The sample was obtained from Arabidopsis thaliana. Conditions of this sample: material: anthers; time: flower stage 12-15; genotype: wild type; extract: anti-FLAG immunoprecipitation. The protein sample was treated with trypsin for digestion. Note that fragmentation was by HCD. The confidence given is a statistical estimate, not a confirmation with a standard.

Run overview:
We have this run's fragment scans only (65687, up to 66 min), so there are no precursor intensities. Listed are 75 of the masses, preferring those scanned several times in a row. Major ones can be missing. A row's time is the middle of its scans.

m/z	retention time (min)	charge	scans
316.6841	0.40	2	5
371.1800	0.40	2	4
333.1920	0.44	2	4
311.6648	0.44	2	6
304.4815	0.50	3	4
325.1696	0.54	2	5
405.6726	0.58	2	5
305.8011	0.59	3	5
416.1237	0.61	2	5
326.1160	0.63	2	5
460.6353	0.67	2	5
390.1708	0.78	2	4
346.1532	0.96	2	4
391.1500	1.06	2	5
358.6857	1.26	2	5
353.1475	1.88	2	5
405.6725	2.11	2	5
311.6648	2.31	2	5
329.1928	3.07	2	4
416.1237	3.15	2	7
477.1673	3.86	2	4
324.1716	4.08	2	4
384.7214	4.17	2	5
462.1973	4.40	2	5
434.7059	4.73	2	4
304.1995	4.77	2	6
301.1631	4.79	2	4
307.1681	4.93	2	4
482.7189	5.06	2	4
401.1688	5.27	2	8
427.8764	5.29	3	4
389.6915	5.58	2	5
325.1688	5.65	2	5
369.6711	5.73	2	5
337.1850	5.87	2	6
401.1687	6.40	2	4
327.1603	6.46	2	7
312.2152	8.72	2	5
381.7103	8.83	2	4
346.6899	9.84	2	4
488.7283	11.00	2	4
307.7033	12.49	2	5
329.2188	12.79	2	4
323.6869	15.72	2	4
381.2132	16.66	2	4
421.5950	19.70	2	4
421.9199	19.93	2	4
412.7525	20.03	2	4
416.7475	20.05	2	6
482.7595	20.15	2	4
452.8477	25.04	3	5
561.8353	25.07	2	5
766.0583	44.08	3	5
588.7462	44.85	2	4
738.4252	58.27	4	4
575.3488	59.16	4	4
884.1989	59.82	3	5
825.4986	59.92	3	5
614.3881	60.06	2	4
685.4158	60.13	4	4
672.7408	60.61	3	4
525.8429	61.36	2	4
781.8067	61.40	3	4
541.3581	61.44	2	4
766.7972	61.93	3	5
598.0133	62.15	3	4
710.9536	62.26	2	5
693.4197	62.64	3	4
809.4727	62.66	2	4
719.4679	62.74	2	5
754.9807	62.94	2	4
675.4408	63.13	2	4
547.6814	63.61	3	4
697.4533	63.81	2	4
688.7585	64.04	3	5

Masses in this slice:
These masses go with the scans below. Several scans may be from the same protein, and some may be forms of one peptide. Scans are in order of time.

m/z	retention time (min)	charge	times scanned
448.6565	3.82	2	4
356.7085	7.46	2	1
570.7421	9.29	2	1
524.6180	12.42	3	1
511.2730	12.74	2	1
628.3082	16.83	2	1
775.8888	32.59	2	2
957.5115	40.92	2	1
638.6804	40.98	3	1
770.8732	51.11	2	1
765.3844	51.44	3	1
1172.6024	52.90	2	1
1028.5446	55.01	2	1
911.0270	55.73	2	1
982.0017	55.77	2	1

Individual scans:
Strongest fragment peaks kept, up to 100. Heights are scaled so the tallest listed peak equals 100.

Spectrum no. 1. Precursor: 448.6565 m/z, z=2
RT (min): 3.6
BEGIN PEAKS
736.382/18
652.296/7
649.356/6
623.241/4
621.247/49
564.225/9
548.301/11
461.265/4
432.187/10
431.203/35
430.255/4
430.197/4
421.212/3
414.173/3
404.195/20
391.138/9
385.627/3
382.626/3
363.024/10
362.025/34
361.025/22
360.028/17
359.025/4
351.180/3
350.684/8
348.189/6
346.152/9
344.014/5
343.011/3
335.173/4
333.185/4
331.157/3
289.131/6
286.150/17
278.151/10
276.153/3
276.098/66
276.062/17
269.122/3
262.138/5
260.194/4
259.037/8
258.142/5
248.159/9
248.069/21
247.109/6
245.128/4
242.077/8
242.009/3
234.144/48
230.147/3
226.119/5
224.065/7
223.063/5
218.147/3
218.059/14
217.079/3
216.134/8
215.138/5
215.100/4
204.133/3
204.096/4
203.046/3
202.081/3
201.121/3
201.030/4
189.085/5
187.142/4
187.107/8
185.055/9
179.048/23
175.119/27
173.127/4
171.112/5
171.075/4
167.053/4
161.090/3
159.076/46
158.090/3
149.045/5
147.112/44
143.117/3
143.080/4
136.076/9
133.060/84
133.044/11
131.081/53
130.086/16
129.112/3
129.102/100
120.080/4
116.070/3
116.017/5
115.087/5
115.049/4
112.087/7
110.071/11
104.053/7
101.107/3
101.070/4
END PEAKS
Candidate sequences:
1. DC[Carbamidomethyl]GC[Carbamidomethyl]KPC[Carbamidomethyl] (99%)
Interpreted peaks:
mz,ion
101.107,imm. K
133.044,imm. C(cam)
179.048,y1
248.069,a2
276.062,b2
276.098,y2
382.626,y6-17(2+)
391.138,y6(2+)
404.195,y3
564.225,y4
621.247,y5

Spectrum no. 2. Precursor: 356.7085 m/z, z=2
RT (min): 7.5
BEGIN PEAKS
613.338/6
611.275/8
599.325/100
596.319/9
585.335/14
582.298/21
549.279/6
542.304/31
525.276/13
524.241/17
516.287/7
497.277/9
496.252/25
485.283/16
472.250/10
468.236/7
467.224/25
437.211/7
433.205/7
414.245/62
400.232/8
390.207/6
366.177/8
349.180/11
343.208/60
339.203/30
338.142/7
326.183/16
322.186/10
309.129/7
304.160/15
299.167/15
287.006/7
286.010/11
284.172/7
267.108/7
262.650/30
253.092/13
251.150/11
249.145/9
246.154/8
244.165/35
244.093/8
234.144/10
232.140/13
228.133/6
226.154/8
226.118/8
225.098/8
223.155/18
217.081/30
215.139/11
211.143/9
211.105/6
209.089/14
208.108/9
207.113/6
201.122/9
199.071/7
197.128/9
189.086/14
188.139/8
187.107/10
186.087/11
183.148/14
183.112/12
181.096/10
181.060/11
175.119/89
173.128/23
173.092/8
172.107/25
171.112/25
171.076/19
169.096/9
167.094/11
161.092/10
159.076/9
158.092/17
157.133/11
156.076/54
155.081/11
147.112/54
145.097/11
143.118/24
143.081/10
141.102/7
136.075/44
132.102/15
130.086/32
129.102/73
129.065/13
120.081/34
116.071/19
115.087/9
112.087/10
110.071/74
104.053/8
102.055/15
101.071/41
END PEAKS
Candidate sequences:
1. LGQAPAR (99%)
Interpreted peaks:
mz,ion
101.071,imm. Q
112.087,imm. R-17
143.118,a2
158.092,y1-17
171.112,b2
175.119,y1
246.154,y2
299.167,b3
326.183,y3-17
343.208,y3
414.245,y4
525.276,y5-17
542.304,y5
582.298,y6-17
599.325,y6

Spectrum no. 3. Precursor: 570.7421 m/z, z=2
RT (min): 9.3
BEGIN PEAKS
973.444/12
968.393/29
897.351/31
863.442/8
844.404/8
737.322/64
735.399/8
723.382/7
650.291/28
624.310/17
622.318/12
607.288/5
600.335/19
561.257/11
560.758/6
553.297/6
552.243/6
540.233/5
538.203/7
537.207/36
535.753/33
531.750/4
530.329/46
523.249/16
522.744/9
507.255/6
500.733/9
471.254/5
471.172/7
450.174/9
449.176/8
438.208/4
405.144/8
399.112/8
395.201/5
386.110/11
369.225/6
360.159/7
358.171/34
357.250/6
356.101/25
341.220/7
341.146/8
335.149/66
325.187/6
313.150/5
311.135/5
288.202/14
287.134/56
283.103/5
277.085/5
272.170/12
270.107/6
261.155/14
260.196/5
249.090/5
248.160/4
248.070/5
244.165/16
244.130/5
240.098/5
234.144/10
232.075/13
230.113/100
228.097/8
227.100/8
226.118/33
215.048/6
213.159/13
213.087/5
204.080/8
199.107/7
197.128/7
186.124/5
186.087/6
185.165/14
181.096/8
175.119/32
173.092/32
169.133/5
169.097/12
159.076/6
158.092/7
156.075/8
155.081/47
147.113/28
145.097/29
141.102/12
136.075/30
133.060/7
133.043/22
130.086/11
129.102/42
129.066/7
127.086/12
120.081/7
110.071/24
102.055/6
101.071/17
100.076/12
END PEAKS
Candidate sequences:
1. ATAC[Carbamidomethyl]SLSDC[Carbamidomethyl]R (99%)
Interpreted peaks:
mz,ion
133.043,imm. C(cam)
145.097,a2
155.081,b2-18
158.092,y1-17
173.092,b2
175.119,y1
226.118,b3-18
244.130,b3
335.149,y2
360.159,y6-18(2+)
449.176,y7(2+)
450.174,y3
537.207,y4
650.291,y5
737.322,y6
897.351,y7
968.393,y8

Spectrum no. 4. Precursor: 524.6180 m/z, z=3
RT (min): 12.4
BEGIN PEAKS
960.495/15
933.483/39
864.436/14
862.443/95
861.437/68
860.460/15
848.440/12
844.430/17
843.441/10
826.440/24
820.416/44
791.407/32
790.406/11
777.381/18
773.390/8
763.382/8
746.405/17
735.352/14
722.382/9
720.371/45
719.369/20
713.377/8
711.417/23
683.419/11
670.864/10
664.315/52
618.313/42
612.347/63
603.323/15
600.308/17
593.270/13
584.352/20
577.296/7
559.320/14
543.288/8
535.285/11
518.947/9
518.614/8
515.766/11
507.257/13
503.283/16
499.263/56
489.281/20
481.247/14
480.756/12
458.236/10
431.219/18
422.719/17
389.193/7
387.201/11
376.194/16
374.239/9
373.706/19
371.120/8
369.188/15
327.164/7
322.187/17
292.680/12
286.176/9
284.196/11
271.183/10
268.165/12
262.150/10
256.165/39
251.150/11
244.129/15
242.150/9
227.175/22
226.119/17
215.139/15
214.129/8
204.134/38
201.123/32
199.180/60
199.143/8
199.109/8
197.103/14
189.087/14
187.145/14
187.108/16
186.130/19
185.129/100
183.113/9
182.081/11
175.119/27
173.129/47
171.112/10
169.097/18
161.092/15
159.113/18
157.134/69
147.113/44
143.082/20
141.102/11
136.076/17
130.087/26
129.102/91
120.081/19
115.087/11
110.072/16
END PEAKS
Candidate sequences:
1. GRPSTIVDKDEGLGK (99%)
Interpreted peaks:
mz,ion
129.102,y1-18
130.087,y1-17
147.113,y1
159.113,y3(2+)
187.108,y2-17
197.103,b2-17
204.134,y2
214.129,b2
373.706,y7(2+)
374.239,y4
431.219,y8(2+)
480.756,y9(2+)
481.247,b5-18
499.263,b5
503.283,y5
518.614,prec-18(3+)
518.947,prec-17(3+)
535.285,b10(2+)
584.352,a6
612.347,b6
618.313,y6
670.864,y13-18(2+)
683.419,a7
711.417,b7
713.377,b14(2+)
746.405,y7
826.440,b8
861.437,y8
960.495,y9

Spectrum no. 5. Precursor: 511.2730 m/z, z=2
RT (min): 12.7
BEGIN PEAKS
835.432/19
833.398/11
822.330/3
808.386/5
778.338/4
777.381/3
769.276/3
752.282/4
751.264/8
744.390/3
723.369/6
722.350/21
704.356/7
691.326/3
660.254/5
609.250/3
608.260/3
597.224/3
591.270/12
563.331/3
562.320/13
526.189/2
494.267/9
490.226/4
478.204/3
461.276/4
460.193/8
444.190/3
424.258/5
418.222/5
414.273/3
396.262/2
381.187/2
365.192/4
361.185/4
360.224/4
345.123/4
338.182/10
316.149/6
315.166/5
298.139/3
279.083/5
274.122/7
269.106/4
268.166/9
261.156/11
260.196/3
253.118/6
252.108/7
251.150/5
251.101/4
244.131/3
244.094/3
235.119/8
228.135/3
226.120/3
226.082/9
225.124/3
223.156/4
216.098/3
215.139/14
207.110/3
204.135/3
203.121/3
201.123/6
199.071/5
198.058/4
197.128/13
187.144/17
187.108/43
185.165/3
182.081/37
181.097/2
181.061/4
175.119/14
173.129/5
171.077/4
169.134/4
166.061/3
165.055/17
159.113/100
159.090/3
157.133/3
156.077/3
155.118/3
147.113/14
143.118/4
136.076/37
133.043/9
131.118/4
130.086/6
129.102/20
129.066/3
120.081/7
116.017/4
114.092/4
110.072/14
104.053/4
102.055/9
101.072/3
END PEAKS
Candidate sequences:
1. SVIC[Carbamidomethyl]TTVNK (99%)
Interpreted peaks:
mz,ion
129.102,y1-18
130.086,y1-17
133.043,imm. C(cam)
147.113,y1
159.113,a2
187.108,b2
244.131,y2-17
261.156,y2
315.166,internal TVN
360.224,y3
418.222,y7(2+)
461.276,y4
562.320,y5
722.350,y6
835.432,y7

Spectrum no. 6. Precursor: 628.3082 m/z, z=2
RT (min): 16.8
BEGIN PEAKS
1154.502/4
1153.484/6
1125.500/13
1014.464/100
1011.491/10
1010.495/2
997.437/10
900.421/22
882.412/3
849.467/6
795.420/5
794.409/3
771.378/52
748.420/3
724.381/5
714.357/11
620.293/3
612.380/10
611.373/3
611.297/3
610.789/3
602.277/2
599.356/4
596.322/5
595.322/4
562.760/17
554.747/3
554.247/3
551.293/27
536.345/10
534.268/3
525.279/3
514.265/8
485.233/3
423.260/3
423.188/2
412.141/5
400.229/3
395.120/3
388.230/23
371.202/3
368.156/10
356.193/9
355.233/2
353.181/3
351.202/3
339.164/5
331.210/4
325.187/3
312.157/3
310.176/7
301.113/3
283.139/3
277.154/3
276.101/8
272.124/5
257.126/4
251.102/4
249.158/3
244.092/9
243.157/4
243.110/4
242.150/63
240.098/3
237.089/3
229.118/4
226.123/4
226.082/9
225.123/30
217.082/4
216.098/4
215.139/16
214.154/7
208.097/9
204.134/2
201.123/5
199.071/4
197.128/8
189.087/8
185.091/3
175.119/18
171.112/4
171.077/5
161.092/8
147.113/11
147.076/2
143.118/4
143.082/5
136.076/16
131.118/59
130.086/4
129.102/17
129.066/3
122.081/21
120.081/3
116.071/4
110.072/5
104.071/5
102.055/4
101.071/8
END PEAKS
Candidate sequences:
1. LQNEGYYGGVR (99%)
Interpreted peaks:
mz,ion
101.071,imm. Q
102.055,imm. E
136.076,imm. Y
175.119,y1
214.154,a2
216.098,internal NE-28
225.123,b2-17
226.082,internal NE-18
242.150,b2
243.110,internal QN
244.092,internal NE
301.113,internal NEG
331.210,y3
339.164,b3-17
356.193,b3
371.202,y4-17
388.230,y4
485.233,b4
534.268,y5-17
551.293,y5
562.760,y10-18(2+)
714.357,y6
771.378,y7
882.412,y8-18
900.421,y8
997.437,y9-17
1014.464,y9
1125.500,y10-17

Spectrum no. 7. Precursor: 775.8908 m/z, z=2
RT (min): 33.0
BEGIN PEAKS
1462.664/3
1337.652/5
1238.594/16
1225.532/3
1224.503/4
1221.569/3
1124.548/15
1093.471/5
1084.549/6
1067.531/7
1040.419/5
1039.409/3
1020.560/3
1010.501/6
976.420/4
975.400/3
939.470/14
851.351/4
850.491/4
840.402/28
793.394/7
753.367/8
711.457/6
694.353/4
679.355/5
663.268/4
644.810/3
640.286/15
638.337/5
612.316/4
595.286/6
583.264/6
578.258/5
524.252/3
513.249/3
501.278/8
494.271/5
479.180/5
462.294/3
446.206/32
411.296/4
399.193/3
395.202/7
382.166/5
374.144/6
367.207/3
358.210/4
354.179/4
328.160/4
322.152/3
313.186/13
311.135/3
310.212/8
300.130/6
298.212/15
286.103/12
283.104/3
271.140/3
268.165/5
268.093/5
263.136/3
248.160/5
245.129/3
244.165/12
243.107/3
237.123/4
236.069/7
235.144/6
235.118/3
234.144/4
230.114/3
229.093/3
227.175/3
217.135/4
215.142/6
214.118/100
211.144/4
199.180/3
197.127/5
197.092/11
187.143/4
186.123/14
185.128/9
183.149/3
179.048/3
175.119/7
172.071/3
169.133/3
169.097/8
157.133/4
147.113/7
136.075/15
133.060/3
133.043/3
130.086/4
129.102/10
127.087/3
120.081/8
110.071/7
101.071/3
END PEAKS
Candidate sequences:
1. VNVNGGAVSLGHPLGC[Carbamidomethyl] (99%)
Interpreted peaks:
mz,ion
110.071,imm. H
133.043,imm. C(cam)
172.071,internal NG
179.048,y1
183.149,internal PL-28
186.123,a2
197.092,b2-17
211.144,internal PL
214.118,b2
229.093,internal NGG
235.118,internal HP
236.069,y2
268.165,internal PLG
271.140,internal VNG
300.130,internal NGGA
313.186,b3
328.160,internal NVN
395.202,internal SLGH
446.206,y4
583.264,y5
595.286,b7-17
640.286,y6
694.353,b8-17
753.367,y7
840.402,y8
939.470,y9
1010.501,y10
1067.531,y11
1124.548,y12
1221.569,y13-17
1238.594,y13
1337.652,y14

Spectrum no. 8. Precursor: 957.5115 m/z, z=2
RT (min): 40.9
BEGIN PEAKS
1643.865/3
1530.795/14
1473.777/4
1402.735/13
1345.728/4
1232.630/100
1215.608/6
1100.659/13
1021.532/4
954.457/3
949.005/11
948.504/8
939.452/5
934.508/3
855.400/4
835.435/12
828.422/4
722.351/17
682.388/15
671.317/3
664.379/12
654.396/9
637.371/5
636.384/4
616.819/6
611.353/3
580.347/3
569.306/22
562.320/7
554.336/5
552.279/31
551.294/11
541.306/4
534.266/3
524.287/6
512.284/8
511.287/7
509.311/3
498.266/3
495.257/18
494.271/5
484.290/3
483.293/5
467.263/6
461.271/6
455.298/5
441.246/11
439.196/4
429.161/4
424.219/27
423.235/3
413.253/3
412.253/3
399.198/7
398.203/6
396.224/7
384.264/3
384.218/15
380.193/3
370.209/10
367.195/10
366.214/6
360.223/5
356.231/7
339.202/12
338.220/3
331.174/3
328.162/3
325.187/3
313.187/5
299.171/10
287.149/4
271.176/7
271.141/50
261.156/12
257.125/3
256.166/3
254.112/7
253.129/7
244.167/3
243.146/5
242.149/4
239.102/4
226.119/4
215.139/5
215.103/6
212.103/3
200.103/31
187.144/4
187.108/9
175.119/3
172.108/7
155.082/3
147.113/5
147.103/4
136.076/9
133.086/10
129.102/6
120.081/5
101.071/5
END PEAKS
Relative to scan 5, the neutral mass is about 892.48 Da heavier. Shared peaks include that scan's y1, y2, y3, y4, y5, y6 and y7.
Candidate sequences:
1. QAALGAGIPNSVIC[Carbamidomethyl]TTVNK (99%)
Interpreted peaks:
mz,ion
101.071,a1
129.102,y1-18
147.113,y1
172.108,a2
187.108,internal SV
200.103,b2
212.103,internal PN
242.149,internal ALG
243.146,a3
253.129,b3-18
254.112,b3-17
256.166,internal AAL
261.156,y2
271.141,b3
299.171,internal LGAG
313.187,internal AALG
325.187,internal IPN
339.202,internal AGIP
360.223,y3
366.214,b4-18
367.195,b4-17
398.203,internal PNSV
413.253,a5
423.235,b5-18
424.219,b5-17
441.246,b5
461.271,y4
484.290,a6
494.271,b6-18
495.257,b6-17
511.287,internal PNSVI
512.284,b6
541.306,a7
551.294,b7-18
552.279,b7-17
562.320,y5
569.306,b7
616.819,y11(2+)
654.396,a8
664.379,b8-18
671.317,internal PNSVIC[Carbamidomethyl]
682.388,b8
722.351,y6
835.435,y7
934.508,y8
948.504,prec-18(2+)
949.005,prec-17(2+)
1021.532,y9
1215.608,y11-17
1232.630,y11
1402.735,y13
1473.777,y14
1530.795,y15
1643.865,y16

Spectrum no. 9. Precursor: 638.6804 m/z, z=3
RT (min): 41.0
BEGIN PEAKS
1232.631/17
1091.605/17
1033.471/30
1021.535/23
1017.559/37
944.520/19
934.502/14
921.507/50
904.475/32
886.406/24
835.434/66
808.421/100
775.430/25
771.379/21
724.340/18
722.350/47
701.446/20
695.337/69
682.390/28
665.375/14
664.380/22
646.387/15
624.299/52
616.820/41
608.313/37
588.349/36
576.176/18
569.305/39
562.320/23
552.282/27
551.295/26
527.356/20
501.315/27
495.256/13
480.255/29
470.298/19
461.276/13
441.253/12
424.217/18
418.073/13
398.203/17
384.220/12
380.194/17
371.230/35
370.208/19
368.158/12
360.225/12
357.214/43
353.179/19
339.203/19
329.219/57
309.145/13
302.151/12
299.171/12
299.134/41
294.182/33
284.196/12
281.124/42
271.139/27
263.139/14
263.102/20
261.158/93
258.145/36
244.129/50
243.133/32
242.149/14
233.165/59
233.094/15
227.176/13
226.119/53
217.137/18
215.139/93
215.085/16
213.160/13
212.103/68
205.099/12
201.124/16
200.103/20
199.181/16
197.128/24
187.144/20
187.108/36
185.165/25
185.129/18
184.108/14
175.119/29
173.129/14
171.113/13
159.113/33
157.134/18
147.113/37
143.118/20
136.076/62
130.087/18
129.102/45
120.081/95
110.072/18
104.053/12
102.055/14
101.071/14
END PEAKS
Same neutral mass as scan 8, in a different charge state and at about the same time. Shared peaks include scan 8's y4, y5, y6, y7, y8, y9, y11 and y11(2+).
Candidate sequences:
1. QAALGAGIPNSVIC[Carbamidomethyl]TTVNK (90%)
Interpreted peaks:
mz,ion
101.071,a1
129.102,y1-18
130.087,y1-17
147.113,y1
200.103,b2
242.149,internal ALG
244.129,y2-17
261.158,y2
271.139,b3
281.124,internal PNS-18
299.134,internal PNS
299.171,internal LGAG
339.203,internal AGIP
360.225,y3
384.220,b4
398.203,internal PNSV
424.217,b5-17
461.276,y4
495.256,b6-17
551.295,b7-18
552.282,b7-17
562.320,y5
569.305,b7
616.820,y11(2+)
664.380,b8-18
682.390,b8
722.350,y6
835.434,y7
934.502,y8
1021.535,y9
1232.631,y11

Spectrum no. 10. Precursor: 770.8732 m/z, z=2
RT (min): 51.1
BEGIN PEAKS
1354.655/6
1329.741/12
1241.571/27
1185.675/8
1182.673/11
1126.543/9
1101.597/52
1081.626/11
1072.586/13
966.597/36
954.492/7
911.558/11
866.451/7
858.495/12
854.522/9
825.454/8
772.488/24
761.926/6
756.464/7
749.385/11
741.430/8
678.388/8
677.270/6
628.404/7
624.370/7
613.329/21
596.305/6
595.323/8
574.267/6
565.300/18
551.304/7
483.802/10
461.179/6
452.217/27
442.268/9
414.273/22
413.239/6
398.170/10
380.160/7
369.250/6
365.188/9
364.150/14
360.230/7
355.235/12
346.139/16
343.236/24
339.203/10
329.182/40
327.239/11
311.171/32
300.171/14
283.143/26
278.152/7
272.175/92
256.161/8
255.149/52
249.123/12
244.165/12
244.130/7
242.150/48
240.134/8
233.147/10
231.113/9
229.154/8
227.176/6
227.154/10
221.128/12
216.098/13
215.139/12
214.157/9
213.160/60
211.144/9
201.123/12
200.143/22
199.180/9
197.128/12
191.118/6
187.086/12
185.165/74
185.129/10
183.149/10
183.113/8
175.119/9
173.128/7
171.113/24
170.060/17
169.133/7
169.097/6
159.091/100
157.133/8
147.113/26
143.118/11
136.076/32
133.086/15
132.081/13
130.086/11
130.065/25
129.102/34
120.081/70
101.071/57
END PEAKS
Candidate sequences:
1. WLDGDEFIISSMK (99%)
Interpreted peaks:
mz,ion
120.081,imm. F
129.102,y1-18
130.086,y1-17
147.113,y1
159.091,imm. W
272.175,a2
278.152,y2
300.171,b2
365.188,y3
452.217,y4
565.300,y5
678.388,y6
825.454,y7
954.492,y8
1126.543,y10
1241.571,y11
1354.655,y12
Another precursor seems to contribute: LVFTDPIQTLAPVK, 2+, precursor 771.45. Ions: b2 213.160, y3 343.236, b3 360.230, y4 414.273, y6 628.404, y7 756.464, y9 966.597, y10 1081.626, y11 1182.673, y12 1329.741

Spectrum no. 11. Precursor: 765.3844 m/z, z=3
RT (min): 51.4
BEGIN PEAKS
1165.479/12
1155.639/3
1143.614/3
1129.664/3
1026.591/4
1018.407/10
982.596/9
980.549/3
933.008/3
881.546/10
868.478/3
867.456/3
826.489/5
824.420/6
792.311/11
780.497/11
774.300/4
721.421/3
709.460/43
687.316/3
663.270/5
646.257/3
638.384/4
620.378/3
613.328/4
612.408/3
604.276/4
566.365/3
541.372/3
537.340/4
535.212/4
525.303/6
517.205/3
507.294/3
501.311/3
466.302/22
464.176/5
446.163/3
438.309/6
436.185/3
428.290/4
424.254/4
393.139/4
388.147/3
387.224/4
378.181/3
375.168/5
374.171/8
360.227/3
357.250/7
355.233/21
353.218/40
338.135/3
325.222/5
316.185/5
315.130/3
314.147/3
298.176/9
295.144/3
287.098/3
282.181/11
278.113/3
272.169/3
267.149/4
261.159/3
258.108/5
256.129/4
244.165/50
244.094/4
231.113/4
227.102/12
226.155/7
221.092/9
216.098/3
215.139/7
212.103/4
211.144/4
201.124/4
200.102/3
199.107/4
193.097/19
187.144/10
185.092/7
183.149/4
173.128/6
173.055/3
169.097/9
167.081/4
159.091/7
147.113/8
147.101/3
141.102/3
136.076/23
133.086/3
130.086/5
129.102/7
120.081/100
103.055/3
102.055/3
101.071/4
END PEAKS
Candidate sequences:
1. GYGDAAQEPEFFTTAPALAIPK (99%)
Interpreted peaks:
mz,ion
101.071,imm. Q
102.055,imm. E
120.081,imm. F
129.102,y1-18
130.086,y1-17
136.076,imm. Y
141.102,internal AP-28
147.113,y1
169.097,internal AP
173.055,internal GD
183.149,internal IP-28
193.097,a2
199.107,internal EP-28
200.102,internal AQ
211.144,internal IP
221.092,b2
226.155,y2-18
227.102,internal EP
244.094,internal GDA
244.165,y2
258.108,internal QE
267.149,internal FF-28
278.113,b3
282.181,internal PAL
295.144,internal FF
315.130,internal GDAA
353.218,internal APAL
355.233,y7(2+)
357.250,y3
374.171,internal PEF
393.139,b4
428.290,y4
436.185,a5
446.163,b5-18
464.176,b5
466.302,internal PALAI
517.205,b6-18
535.212,b6
541.372,y5
612.408,y6
663.270,b7
709.460,y7
774.300,b8-18
780.497,y8
792.311,b8
881.546,y9
982.596,y10
1018.407,b10
1129.664,y11
1165.479,b11

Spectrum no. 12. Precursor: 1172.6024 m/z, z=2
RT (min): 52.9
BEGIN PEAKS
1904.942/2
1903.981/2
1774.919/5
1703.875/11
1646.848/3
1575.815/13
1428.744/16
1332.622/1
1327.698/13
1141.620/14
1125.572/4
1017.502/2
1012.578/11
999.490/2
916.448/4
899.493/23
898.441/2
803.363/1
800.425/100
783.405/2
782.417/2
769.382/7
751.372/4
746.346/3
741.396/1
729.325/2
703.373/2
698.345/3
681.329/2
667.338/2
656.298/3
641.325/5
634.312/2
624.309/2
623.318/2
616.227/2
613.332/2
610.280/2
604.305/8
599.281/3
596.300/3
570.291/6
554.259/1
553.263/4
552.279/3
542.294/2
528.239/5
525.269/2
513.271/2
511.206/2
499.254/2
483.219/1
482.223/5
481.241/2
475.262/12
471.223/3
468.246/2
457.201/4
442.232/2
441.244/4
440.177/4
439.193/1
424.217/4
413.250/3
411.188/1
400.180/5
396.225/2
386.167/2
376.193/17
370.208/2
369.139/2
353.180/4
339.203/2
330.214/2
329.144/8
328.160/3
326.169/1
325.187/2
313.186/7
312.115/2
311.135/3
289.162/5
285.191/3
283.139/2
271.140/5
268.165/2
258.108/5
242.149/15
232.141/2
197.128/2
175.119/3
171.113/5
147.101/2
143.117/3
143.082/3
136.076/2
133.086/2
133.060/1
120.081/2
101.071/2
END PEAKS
Candidate sequences:
1. GIAAQEAGAFTWEIVPVEVSGGR (99%)
Interpreted peaks:
mz,ion
101.071,imm. Q
120.081,imm. F
143.082,internal AA
143.117,a2
171.113,b2
175.119,y1
197.128,internal VP
232.141,y2
242.149,b3
258.108,internal QE
271.140,internal AAQ
285.191,a4
289.162,y3
311.135,internal AQE-18
313.186,b4
326.169,internal PVE
329.144,internal AQE
376.193,y4
386.167,internal QEAG
400.180,internal AAQE
413.250,a5
424.217,b5-17
441.244,b5
475.262,y5
542.294,a6
552.279,b6-18
553.263,b6-17
570.291,b6
604.305,y6
613.332,a7
623.318,b7-18
641.325,b7
698.345,b8
703.373,y7
751.372,b9-18
769.382,b9
782.417,y8-18
783.405,y8-17
800.425,y8
898.441,b10-18
899.493,y9
916.448,b10
999.490,b11-18
1012.578,y10
1017.502,b11
1141.620,y11
1327.698,y12
1332.622,b13
1428.744,y13
1575.815,y14
1646.848,y15
1703.875,y16
1774.919,y17

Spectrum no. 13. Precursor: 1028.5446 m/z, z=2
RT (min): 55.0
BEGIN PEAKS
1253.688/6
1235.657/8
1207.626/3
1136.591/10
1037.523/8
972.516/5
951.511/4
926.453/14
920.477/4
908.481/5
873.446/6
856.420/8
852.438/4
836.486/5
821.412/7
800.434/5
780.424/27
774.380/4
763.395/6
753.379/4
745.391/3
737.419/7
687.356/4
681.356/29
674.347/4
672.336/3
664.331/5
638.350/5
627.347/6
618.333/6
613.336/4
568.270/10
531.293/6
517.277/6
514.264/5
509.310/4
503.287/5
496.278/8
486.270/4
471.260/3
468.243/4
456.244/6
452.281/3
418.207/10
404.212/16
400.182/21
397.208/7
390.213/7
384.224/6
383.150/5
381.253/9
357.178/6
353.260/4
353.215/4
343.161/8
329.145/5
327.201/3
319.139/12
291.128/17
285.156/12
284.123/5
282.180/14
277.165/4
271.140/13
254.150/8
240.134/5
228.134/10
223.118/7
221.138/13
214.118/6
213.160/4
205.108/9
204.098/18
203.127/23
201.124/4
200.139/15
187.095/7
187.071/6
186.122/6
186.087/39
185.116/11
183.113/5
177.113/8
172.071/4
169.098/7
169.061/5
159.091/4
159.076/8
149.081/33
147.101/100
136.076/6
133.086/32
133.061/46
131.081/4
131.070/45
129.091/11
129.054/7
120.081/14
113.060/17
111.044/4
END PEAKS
Candidate sequences:
1. ANVDPALVQEVVFGNVLSAN (99%)
Interpreted peaks:
mz,ion
120.081,imm. F
133.061,y1
169.061,b2-17
186.087,b2
187.071,y2-17
204.098,y2
271.140,internal GNV
282.180,internal PAL
284.123,internal DPA
285.156,b3
291.128,y3
319.139,internal FGN
327.201,internal NVL
329.145,internal NVD
357.178,internal VQE
383.150,b4-17
384.224,internal GNVL
397.208,internal DPAL
400.182,b4
404.212,y4
418.207,internal VFGN
456.244,internal VQEV
503.287,y5
509.310,internal PALVQ
568.270,b6
638.350,internal PALVQE
664.331,b7-17
674.347,y7
681.356,b7
763.395,b8-17
780.424,b8
821.412,y8
908.481,b9
920.477,y9
1037.523,b10
1136.591,b11
1235.657,b12

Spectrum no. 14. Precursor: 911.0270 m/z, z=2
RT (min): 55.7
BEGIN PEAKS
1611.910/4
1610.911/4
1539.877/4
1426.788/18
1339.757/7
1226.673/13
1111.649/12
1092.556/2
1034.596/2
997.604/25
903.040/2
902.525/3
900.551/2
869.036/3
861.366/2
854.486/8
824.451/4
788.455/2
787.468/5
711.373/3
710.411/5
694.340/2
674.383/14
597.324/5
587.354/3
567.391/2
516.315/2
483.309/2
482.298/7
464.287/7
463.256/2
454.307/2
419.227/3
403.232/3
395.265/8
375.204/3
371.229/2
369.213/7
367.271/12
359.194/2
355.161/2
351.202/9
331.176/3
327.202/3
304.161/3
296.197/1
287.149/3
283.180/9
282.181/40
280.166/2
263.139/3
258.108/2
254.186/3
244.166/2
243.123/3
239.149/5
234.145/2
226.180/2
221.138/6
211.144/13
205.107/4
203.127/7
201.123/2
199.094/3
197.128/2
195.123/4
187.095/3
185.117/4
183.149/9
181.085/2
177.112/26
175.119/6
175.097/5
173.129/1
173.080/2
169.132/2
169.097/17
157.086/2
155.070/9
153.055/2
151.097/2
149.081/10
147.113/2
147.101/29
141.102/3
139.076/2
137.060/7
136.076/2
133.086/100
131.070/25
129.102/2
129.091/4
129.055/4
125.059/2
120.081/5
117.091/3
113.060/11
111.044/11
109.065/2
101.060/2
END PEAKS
Candidate sequences:
1. IPAISLDNPLISALVER (99%)
Interpreted peaks:
mz,ion
175.119,y1
183.149,a2
211.144,b2
254.186,a3
282.181,b3
304.161,y2
367.271,a4
369.213,internal PAIS
371.229,internal SALV
395.265,b4
403.232,y3
464.287,b5-18
482.298,b5
516.315,y4
587.354,y5
597.324,internal PAISLD
674.383,y6
710.411,b7
787.468,y7
824.451,b8
854.486,y16(2+)
900.551,y8
997.604,y9
1034.596,b10
1111.649,y10
1226.673,y11
1339.757,y12
1426.788,y13
1539.877,y14
1610.911,y15
1611.910,y15 isotope

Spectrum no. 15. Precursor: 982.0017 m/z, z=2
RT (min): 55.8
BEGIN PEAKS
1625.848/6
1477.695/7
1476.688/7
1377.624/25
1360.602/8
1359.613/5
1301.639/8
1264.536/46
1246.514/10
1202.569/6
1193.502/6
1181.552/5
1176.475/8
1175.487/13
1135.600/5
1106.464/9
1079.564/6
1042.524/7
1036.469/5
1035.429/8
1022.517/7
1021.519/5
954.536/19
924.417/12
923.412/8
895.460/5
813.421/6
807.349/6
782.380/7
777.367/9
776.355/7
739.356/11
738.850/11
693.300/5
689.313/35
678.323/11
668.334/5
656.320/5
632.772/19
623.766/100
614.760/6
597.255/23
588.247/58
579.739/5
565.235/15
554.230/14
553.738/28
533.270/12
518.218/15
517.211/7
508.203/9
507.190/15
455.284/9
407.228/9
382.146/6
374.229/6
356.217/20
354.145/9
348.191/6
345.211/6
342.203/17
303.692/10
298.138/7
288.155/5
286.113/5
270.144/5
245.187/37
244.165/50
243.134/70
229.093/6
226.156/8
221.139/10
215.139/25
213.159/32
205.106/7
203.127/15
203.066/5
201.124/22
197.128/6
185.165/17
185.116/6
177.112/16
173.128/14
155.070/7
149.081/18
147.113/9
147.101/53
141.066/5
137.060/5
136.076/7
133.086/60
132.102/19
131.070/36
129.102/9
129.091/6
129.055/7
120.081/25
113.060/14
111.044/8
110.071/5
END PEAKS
Candidate sequences:
1. YGVGGVC[Carbamidomethyl]NGGGGASALVLELL (99%)
Interpreted peaks:
mz,ion
132.102,y1
136.076,imm. Y
245.187,y2
356.217,y3-18
374.229,y3
533.270,b6
693.300,b7
807.349,b8
1035.429,b12
1106.464,b13
1175.487,b14-18
1176.475,b14-17
1193.502,b14
1246.514,b15-18
1264.536,b15
1359.613,b16-18
1360.602,b16-17
1377.624,b16
1476.688,b17
1477.695,b17 isotope
1625.848,y18-18

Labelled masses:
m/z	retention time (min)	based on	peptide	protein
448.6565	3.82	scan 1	DC[Carbamidomethyl]GC[Carbamidomethyl]KPC[Carbamidomethyl]	-
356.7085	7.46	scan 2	LGQAPAR	ACCT2 (or a close relative)
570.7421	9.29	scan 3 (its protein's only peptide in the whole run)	ATAC[Carbamidomethyl]SLSDC[Carbamidomethyl]R	LCR25 (rests on one peptide)
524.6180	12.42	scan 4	GRPSTIVDKDEGLGK	ACCT2
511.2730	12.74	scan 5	SVIC[Carbamidomethyl]TTVNK	ACCT2
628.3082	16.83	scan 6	LQNEGYYGGVR	GLCAK1
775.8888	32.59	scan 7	VNVNGGAVSLGHPLGC[Carbamidomethyl]	ACCT2
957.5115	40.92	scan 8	QAALGAGIPNSVIC[Carbamidomethyl]TTVNK	ACCT2
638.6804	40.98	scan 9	QAALGAGIPNSVIC[Carbamidomethyl]TTVNK	ACCT2
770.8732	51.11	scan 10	WLDGDEFIISSMK	GLCAK1
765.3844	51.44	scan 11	GYGDAAQEPEFFTTAPALAIPK	ACCT2
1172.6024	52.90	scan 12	GIAAQEAGAFTWEIVPVEVSGGR	ACCT2
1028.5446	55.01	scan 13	ANVDPALVQEVVFGNVLSAN	ACCT2
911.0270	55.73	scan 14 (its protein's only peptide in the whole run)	IPAISLDNPLISALVER	At2g04865 (rests on one peptide)
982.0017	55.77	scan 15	YGVGGVC[Carbamidomethyl]NGGGGASALVLELL	ACCT2

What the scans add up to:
- Scans 2, 4, 5, 7, 8, 9, 11, 12, 13 and 15: 9 peptides of Acetyl-CoA acetyltransferase 2 (ACCT2, Q8S4Y1). These scans cover residues 50-95, 195-232, 288-309, 348-363 and 383-403 of its 403 residues. 1 of the peptides could also come from a close relative.
- Scans 6 and 10: 2 peptides of Glucuronokinase 1 (GLCAK1, Q93ZC9). These scans cover residues 82-92 and 239-251 of its 362 residues.